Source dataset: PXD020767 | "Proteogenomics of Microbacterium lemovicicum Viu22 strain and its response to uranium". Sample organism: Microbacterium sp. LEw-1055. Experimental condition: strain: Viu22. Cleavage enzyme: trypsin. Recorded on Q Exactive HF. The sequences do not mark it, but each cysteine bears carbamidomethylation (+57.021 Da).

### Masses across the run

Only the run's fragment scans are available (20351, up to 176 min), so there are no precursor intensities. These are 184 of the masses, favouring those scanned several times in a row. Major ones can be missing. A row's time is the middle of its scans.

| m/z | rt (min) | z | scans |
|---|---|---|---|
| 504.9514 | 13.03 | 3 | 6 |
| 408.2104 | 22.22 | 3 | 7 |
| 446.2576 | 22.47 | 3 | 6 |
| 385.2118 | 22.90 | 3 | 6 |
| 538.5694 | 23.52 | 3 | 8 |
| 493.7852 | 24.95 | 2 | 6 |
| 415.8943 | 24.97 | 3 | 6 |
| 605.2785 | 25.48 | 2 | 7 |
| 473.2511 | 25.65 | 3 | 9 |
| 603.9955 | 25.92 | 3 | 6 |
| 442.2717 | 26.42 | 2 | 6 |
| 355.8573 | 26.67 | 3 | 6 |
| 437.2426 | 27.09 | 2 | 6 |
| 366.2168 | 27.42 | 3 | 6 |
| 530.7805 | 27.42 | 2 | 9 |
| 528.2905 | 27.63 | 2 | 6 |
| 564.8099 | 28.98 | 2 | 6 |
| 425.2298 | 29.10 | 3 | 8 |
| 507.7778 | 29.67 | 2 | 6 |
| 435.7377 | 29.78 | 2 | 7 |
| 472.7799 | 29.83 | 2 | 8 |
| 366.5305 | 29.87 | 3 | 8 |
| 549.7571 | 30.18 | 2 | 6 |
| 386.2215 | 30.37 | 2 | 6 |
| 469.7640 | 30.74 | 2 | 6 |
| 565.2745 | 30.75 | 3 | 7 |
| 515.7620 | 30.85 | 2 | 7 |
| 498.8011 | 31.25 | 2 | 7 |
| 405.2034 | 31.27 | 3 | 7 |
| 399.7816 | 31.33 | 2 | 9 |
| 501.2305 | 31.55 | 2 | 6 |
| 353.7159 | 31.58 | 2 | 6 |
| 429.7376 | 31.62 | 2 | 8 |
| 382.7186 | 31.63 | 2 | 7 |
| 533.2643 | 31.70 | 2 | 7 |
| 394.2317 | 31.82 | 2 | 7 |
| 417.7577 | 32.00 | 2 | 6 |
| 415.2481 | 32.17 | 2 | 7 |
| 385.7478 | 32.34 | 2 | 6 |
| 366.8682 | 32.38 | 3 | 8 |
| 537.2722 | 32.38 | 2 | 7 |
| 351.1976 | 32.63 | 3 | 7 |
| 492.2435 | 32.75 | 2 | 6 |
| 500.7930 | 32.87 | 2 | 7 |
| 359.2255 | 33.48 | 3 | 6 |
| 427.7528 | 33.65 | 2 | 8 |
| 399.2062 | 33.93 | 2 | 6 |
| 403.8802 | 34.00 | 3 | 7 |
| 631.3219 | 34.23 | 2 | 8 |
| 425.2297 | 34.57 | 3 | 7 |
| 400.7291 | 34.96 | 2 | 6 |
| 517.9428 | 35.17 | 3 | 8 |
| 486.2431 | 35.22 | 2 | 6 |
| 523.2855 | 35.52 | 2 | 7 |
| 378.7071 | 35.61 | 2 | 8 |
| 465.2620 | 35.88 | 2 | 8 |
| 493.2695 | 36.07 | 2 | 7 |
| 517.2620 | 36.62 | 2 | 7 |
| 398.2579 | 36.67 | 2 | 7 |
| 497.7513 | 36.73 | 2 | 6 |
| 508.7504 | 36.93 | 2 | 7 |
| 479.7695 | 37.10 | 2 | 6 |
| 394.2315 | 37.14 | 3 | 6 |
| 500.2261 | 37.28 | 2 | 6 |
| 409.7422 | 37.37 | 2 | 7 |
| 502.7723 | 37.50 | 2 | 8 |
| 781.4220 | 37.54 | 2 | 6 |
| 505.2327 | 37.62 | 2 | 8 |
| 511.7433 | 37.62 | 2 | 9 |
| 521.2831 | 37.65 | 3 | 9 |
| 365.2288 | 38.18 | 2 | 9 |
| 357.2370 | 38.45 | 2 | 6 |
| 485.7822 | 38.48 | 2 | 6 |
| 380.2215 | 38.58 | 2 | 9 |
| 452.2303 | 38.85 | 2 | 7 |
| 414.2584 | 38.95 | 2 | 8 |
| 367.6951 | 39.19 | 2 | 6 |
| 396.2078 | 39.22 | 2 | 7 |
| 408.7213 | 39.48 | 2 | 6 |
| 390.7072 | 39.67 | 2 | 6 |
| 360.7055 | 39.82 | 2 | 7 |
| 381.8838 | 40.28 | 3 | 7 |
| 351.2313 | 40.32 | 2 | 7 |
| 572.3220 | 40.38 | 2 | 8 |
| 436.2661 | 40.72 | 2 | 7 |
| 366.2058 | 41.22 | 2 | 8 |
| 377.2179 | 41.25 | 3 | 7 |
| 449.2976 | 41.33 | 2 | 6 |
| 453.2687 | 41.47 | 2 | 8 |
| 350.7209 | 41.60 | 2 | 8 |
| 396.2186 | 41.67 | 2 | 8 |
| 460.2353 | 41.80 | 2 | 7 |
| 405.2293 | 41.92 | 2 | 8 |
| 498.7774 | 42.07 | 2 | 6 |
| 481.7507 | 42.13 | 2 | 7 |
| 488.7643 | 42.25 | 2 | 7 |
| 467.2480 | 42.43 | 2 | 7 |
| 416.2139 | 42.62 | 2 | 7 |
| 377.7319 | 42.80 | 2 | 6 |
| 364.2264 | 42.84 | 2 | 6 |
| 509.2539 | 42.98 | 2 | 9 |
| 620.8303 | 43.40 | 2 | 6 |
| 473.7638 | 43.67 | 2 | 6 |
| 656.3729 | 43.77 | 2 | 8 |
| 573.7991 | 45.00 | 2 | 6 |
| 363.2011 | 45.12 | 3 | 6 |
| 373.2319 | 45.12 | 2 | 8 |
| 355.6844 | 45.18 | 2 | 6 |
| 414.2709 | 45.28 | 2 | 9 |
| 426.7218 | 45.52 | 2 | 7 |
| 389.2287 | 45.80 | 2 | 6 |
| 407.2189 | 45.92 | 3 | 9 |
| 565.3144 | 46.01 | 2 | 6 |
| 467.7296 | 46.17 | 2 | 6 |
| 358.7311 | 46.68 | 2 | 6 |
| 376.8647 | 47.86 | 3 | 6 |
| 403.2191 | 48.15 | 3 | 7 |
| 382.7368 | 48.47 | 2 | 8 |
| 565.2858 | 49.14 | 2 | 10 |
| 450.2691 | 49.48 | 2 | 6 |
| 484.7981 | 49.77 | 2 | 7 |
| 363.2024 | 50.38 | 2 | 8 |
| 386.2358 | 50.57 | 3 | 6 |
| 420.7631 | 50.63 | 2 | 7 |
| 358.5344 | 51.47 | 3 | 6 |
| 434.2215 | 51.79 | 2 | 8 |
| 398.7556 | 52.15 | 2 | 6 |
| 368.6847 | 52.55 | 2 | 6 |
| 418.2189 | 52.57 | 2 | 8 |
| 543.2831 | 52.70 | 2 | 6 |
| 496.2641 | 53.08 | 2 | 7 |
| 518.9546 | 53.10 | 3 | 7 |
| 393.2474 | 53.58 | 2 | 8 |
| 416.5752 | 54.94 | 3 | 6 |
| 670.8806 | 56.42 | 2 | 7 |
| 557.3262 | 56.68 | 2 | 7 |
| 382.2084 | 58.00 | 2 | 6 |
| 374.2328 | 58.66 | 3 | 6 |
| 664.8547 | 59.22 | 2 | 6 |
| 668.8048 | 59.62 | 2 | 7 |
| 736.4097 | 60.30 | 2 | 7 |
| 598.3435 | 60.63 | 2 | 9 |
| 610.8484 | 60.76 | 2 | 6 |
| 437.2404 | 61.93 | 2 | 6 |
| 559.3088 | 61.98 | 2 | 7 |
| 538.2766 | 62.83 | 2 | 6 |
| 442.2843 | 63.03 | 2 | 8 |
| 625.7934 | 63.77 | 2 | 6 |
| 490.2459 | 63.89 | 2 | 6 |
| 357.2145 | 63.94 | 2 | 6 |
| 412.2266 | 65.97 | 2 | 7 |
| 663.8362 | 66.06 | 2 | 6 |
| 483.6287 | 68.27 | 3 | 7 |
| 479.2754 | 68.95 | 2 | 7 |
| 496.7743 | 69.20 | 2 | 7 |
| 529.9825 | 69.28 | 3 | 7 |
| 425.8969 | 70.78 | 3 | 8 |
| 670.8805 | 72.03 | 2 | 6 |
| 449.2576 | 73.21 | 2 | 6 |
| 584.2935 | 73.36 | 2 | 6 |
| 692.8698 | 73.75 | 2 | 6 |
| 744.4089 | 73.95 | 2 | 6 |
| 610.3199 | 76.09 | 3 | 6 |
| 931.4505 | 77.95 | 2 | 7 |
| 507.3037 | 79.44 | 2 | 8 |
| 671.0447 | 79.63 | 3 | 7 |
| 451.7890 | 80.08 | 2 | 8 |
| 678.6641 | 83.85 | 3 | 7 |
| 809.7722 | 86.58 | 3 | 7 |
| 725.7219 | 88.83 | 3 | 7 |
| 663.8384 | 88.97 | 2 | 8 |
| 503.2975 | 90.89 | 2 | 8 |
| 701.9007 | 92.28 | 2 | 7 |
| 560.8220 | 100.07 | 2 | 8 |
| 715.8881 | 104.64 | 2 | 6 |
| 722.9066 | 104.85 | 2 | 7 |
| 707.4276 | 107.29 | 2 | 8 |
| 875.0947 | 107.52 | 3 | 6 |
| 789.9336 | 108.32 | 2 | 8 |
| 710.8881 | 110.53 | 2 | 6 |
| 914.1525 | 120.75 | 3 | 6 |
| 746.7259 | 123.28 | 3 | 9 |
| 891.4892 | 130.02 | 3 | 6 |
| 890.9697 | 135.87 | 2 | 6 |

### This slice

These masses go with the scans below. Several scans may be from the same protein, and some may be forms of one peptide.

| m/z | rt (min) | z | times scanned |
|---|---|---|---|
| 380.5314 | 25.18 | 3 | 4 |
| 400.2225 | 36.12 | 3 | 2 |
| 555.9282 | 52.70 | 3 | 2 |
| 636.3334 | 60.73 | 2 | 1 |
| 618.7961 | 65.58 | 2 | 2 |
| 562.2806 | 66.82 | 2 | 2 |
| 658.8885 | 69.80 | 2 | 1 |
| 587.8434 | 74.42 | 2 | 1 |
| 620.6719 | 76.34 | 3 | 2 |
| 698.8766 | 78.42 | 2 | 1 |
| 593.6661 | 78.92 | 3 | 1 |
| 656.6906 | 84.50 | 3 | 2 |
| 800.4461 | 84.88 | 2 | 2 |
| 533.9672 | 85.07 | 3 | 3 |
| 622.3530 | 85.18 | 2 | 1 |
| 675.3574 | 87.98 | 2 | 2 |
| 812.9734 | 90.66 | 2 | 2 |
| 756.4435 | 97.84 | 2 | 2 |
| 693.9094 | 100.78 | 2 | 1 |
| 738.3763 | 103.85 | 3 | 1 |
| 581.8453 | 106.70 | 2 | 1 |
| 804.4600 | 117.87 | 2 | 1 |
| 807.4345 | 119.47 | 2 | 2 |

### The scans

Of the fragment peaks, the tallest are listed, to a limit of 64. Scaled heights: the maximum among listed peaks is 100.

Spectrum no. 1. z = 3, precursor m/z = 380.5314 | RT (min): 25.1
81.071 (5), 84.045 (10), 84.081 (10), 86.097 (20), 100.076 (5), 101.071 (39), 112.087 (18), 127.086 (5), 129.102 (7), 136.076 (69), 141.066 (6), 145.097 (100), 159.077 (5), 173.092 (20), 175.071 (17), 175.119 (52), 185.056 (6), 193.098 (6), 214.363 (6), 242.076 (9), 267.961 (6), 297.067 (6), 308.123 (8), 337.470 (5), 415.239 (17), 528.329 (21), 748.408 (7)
Ions assigned: no assignments
Suggested sequence: unassigned

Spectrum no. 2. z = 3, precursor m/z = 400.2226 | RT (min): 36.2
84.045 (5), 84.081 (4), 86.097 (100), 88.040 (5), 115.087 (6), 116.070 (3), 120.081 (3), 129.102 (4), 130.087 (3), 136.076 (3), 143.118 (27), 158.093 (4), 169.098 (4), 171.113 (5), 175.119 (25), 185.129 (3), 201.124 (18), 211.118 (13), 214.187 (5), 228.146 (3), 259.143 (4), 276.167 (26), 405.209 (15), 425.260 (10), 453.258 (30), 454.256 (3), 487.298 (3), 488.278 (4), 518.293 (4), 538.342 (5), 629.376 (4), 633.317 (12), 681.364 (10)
Ions assigned:
175.119  y1 +R
487.298  y5
201.124  b2 +SL
158.093  y1-17
228.146  y2-18
143.118  internal AV-28
171.113  internal AV
84.045  immonium E-18
86.097  immonium L/I
Suggested sequence: SLEEPRAVAAR
Conf.: low, 50%
Competing matches: none in contention
Source protein: Small ribosomal subunit protein uS5 (rpsE, A0A147EWL0, Microbacterium testaceum), if the peptide is right

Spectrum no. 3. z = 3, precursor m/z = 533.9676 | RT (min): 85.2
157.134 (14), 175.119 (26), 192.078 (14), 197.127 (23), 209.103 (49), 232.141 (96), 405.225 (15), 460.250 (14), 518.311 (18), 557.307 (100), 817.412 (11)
Ions assigned:
175.119  y1 +R
232.141  y2 +G
460.250  y4 +LD
557.307  y5 +P
209.103  b2 +AH
405.225  b4 +PV
518.311  b5 +I
817.412  b8 +PSD
197.127  internal PV
Suggested sequence: AHPVIPSDLLPLDGR
Conf.: very high, 99%
Competing matches: none in contention

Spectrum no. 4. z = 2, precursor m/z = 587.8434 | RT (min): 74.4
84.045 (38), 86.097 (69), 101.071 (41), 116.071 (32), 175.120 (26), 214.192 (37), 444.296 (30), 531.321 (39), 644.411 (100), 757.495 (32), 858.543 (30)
Ions assigned:
175.120  y1 +R
444.296  y4 +GVI
531.321  y5 +S
644.411  y6 +L
757.495  y7 +I
858.543  y8 +T
84.045  immonium Q-17
86.097  immonium L/I
101.071  immonium Q
Suggested sequence: STQTILSGVIR
Conf.: very high, 99%
Competing matches: none in contention

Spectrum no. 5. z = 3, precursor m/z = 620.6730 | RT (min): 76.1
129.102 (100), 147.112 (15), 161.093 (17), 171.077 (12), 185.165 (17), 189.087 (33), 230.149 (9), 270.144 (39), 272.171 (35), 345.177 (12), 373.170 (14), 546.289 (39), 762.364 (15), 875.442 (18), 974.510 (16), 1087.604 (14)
Ions assigned:
272.171  y2 +PR
546.289  y4 +HH
762.364  y6 +TD
875.442  y7 +I
974.510  y8 +V
1087.604  y9 +L
189.087  b2 +TS
373.170  y6-17^2
171.077  b2-18
270.144  b3-18
161.093  a2
Suggested sequence: TSVLGSDILVITDHHPR
Conf.: high, 90%
Competing matches: none in contention

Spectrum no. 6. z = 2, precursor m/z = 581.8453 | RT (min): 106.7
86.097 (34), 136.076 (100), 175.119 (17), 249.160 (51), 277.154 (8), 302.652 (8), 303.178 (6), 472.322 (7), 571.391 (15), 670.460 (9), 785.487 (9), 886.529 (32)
Ions assigned:
175.119  y1 +R
472.322  y4 +ALL
571.391  y5 +V
670.460  y6 +V
785.487  y7 +D
886.529  y8 +T
277.154  b2 +YL
249.160  a2
86.097  immonium L/I
136.076  immonium Y
Suggested sequence: YLTDVVALLR
Conf.: very high, 99%
Competing matches: none in contention

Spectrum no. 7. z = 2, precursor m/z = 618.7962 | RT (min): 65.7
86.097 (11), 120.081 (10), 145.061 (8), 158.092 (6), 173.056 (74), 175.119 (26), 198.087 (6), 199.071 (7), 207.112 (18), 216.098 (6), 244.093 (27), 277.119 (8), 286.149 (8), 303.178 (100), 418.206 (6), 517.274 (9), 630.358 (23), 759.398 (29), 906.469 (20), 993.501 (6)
Ions assigned:
175.119  y1 +R
303.178  y2 +Q
418.206  y3 +D
517.274  y4 +V
630.358  y5 +I
759.398  y6 +E
906.469  y7 +F
993.501  y8 +S
173.056  b2 +DG
244.093  b3 +A
158.092  y1-17
286.149  y2-17
145.061  a2
216.098  a3
277.119  internal FE
86.097  immonium L/I
120.081  immonium F
Suggested sequence: DGASFEIVDQR
Conf.: very high, 99%
Competing matches: none in contention

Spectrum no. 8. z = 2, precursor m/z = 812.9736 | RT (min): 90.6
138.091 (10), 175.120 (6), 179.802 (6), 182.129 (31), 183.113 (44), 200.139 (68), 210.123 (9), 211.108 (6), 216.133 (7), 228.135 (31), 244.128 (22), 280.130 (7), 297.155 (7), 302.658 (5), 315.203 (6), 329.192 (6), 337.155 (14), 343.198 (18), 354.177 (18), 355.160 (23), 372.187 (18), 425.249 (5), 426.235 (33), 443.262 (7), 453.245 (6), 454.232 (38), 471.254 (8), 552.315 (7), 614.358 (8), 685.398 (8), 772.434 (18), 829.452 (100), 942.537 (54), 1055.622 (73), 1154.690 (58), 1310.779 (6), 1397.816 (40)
Ions assigned:
175.120  y1 +R
329.192  y3 +GP
614.358  y6 +ATL
685.398  y7 +A
772.434  y8 +S
829.452  y9 +G
942.537  y10 +L
1055.622  y11 +L
1154.690  y12 +V
1310.779  y14 +GV
1397.816  y15 +S
228.135  b2 +QV
372.187  b4 +SG
471.254  b5 +V
425.249  y4-17
210.123  b2-18
211.108  b2-17
297.155  b3-18
354.177  b4-18
355.160  b4-17
453.245  b5-18
454.232  b5-17
552.315  b6-18
200.139  a2
443.262  a5
244.128  internal VSG
343.198  internal VSGV
Suggested sequence: QVSGVVLLGSAATLGPR
Conf.: very high, 99%
Competing matches: none in contention

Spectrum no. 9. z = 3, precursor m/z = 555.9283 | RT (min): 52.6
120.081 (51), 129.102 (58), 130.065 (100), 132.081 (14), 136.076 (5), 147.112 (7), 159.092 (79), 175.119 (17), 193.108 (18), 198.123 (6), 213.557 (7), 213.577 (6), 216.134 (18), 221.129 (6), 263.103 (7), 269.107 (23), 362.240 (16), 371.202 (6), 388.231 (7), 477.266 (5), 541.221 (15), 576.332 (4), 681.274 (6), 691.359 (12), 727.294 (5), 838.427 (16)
Ions assigned:
147.112  y1 +K
362.240  y3 +SK
477.266  y4 +D
576.332  y5 +V
691.359  y6 +D
838.427  y7 +F
269.107  b2 +HM
541.221  b5 +GTN
727.294  b6 +W
129.102  y1-18
198.123  internal SK-18
216.134  internal SK
263.103  internal FD
120.081  immonium F
159.092  immonium W
Suggested sequence: HMGTNWTFDVDSKK
Conf.: very high, 99%
Competing matches: none in contention

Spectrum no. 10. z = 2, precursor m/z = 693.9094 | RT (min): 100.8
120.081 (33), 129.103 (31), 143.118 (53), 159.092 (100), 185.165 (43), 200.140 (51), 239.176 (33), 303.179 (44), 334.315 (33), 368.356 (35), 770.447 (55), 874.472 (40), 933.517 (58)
Ions assigned:
303.179  y3 +AGR
770.447  y8
933.517  y9 +Y
143.118  a2
Suggested sequence: LGIGIYGLSPIAGR
Conf.: low, 60%
Competing matches: none in contention

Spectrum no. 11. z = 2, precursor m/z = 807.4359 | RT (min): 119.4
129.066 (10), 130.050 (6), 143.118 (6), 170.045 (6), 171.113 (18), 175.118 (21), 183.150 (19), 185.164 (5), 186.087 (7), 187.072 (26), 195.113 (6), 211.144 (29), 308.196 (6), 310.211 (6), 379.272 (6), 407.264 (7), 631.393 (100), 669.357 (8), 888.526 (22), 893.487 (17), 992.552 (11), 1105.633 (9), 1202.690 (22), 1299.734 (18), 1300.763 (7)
Ions assigned:
175.118  y1 +R
631.393  y5
893.487  y7 +FD
992.552  y8 +V
1105.633  y9 +L
1202.690  y10 +P
1299.734  y11 +P
129.066  b2 +GA
186.087  b3 +G
183.150  internal PL-28
187.072  internal GE
195.113  internal PP
211.144  internal PL
308.196  internal PPL
310.211  internal PLV
407.264  internal PPLV
669.357  internal PPLVFD
Suggested sequence: GAGEPPLVFDPFLVR
Conf.: very high, 99%
Competing matches: none in contention

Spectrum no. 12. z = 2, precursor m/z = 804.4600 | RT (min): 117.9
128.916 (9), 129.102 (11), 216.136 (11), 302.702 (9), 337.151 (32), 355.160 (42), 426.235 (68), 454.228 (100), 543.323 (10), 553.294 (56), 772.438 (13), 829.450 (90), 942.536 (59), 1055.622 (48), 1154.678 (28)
Against scan 8, this peptide measures about 17.03 Da lighter. The peaks in common include that scan's y8, y9, y10, y11 and y12. Moved by the same mass: that scan's b4 to 355.160, b5 to 454.228.
Ions assigned:
543.323  y5
772.438  y8 +SAA
829.450  y9 +G
942.536  y10 +L
1055.622  y11 +L
1154.678  y12 +V
355.160  b4
454.228  b5 +V
553.294  b6 +V
337.151  b4-18
426.235  a5
Suggested sequence: (-17.03)-QVSGVVLLGSAATLGPR
Conf.: high, 90%
Competing matches: none in contention

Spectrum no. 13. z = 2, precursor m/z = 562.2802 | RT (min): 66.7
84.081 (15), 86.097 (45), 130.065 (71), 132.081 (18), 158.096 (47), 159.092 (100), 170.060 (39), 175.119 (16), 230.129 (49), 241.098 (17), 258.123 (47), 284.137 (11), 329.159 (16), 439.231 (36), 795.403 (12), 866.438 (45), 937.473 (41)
Ions assigned:
175.119  y1 +R
439.231  y3 +YT
795.403  y6 +LQD
866.438  y7 +A
937.473  y8 +A
258.123  b2 +WA
329.159  b3 +A
230.129  a2
86.097  immonium L/I
159.092  immonium W
Suggested sequence: WAALQDYTR
Conf.: very high, 99%
Competing matches: none in contention

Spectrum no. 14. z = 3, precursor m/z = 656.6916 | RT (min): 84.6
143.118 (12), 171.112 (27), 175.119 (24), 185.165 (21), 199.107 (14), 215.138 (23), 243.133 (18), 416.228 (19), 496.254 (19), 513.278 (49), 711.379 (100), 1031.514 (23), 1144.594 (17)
Ions assigned:
175.119  y1 +R
416.228  y4 +PSG
513.278  y5 +P
711.379  y7 +PT
243.133  b2 +IE
1031.514  b9
1144.594  b10 +I
496.254  y5-17
215.138  a2
171.112  internal PT-28
199.107  internal PT
Suggested sequence: IEGYDRIPSILPTPPSGR
Conf.: high, 90%
Competing matches: none in contention

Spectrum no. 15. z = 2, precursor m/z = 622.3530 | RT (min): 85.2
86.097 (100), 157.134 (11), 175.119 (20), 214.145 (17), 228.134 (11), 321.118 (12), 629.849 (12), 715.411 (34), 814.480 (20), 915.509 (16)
Ions assigned:
175.119  y1 +R
715.411  y6
814.480  y7 +V
228.134  b3 +GGL
86.097  immonium L/I
Suggested sequence: GGLTTVIQAVER
Conf.: high, 90%
Competing matches: none in contention

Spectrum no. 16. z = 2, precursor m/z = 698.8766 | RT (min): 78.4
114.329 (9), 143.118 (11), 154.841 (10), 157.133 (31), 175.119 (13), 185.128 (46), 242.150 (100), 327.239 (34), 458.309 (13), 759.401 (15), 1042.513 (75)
Ions assigned:
175.119  y1 +R
458.309  y4 +AVL
759.401  y7 +ADD
1042.513  y10 +PAD
185.128  b2 +LA
242.150  b3 +G
157.133  a2
Suggested sequence: LAGLPADADDAVLR
Conf.: high, 90%
Competing matches: none in contention

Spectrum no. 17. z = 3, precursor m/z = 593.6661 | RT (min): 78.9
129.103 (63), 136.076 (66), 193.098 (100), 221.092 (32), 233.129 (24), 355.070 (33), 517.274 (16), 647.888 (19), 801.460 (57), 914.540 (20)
Ions assigned:
517.274  y5
801.460  y8 +GVK
914.540  y9 +L
221.092  b2 +GY
193.098  a2
136.076  immonium Y
Suggested sequence: GYVPYATILGVKPGSTR
Conf.: high, 90%
Competing matches: none in contention

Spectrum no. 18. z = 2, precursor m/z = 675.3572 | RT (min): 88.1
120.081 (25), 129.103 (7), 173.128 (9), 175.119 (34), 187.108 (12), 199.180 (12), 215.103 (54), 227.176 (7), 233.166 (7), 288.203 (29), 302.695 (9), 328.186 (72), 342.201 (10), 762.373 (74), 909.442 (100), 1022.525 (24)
Ions assigned:
175.119  y1 +R
288.203  y2 +L
762.373  y7
909.442  y8 +F
1022.525  y9 +L
215.103  b2 +VD
328.186  b3 +L
187.108  a2
199.180  internal LL-28
227.176  internal LL
342.201  internal DLL
120.081  immonium F
Suggested sequence: VDLLFGSNSELR
Conf.: very high, 99%
Competing matches: none in contention

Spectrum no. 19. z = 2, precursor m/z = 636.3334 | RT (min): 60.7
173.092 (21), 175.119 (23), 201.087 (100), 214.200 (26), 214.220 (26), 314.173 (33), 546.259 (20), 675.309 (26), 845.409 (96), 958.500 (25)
Ions assigned:
175.119  y1 +R
546.259  y5
675.309  y6 +E
845.409  y8 +GI
958.500  y9 +L
201.087  b2 +AE
314.173  b3 +L
173.092  a2
Suggested sequence: AELLGIEGGQER
Conf.: very high, 99%
Competing matches: none in contention

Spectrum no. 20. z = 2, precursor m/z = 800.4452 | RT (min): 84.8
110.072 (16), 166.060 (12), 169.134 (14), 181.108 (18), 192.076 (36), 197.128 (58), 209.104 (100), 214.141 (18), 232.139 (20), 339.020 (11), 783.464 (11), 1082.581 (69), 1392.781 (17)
Ions assigned:
232.139  y2 +GR
783.464  y7
1082.581  y10 +PSD
209.104  b2 +AH
181.108  a2
169.134  internal PV-28
197.128  internal PV
110.072  immonium H
Suggested sequence: AHPVIPSDLLPLDGR
Conf.: high, 90%
Competing matches: none in contention

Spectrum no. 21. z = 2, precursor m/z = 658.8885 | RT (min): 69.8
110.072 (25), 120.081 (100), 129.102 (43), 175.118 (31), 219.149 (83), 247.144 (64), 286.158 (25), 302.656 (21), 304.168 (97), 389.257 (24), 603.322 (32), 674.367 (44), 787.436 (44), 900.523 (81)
Ions assigned:
175.118  y1 +R
603.322  y6
674.367  y7 +A
787.436  y8 +L
900.523  y9 +I
247.144  b2 +VF
304.168  b3 +G
286.158  b3-18
219.149  a2
120.081  immonium F
Suggested sequence: VFGIILAGGEGKR
Conf.: very high, 99%
Competing matches: none in contention
Source protein: Glucose-1-phosphate adenylyltransferase (glgC, A0A2T7WLQ3, Microbacterium testaceum)

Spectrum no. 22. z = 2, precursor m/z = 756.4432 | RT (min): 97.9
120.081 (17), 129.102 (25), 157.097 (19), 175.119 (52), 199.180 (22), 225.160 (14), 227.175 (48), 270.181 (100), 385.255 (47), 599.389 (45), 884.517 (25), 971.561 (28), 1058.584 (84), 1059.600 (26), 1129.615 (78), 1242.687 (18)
Ions assigned:
175.119  y1 +R
385.255  y3 +PI
599.389  y5 +LT
884.517  y8 +GID
971.561  y9 +S
1058.584  y10 +S
1129.615  y11 +A
1242.687  y12 +L
157.097  b2 +GV
270.181  b3 +L
129.102  a2
199.180  internal LL-28
227.175  internal LL
Suggested sequence: GVLLASSGIDLTPIR
Conf.: very high, 99%
Competing matches: none in contention

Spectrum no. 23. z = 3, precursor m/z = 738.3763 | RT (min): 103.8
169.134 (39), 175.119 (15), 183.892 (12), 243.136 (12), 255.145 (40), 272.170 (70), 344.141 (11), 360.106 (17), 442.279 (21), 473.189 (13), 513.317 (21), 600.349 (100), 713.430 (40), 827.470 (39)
Ions assigned:
175.119  y1 +R
272.170  y2 +P
442.279  y4 +GI
513.317  y5 +A
600.349  y6 +S
713.430  y7 +L
827.470  y8 +N
243.136  b2 +IE
473.189  b4 +DD
255.145  y2-17
360.106  internal EDD
Suggested sequence: IEDDILMTSDGPVNLSAGIPR
Conf.: high, 90%
Competing matches: none in contention

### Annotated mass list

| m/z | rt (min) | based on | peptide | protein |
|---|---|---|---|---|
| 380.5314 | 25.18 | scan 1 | unknown | - |
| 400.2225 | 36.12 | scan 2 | SLEEPRAVAAR (uncertain) | rpsE, if the peptide is right |
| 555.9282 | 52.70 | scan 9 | HMGTNWTFDVDSKK | - |
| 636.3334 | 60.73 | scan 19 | AELLGIEGGQER | - |
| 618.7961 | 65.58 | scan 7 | DGASFEIVDQR | - |
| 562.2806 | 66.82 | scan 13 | WAALQDYTR | - |
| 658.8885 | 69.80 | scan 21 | VFGIILAGGEGKR | glgC |
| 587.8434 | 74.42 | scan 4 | STQTILSGVIR | - |
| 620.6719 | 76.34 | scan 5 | TSVLGSDILVITDHHPR | - |
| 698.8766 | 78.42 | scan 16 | LAGLPADADDAVLR | - |
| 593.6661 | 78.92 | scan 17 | GYVPYATILGVKPGSTR | - |
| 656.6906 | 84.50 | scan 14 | IEGYDRIPSILPTPPSGR | - |
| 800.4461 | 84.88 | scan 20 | AHPVIPSDLLPLDGR | - |
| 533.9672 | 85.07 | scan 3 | AHPVIPSDLLPLDGR | - |
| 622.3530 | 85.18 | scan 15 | GGLTTVIQAVER | - |
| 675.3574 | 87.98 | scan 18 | VDLLFGSNSELR | - |
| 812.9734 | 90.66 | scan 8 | QVSGVVLLGSAATLGPR | - |
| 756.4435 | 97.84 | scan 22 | GVLLASSGIDLTPIR | - |
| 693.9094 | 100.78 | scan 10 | LGIGIYGLSPIAGR (uncertain) | - |
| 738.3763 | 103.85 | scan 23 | IEDDILMTSDGPVNLSAGIPR | - |
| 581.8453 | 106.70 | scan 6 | YLTDVVALLR | - |
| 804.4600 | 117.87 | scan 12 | (-17.03)-QVSGVVLLGSAATLGPR | - |
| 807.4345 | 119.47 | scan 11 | GAGEPPLVFDPFLVR | - |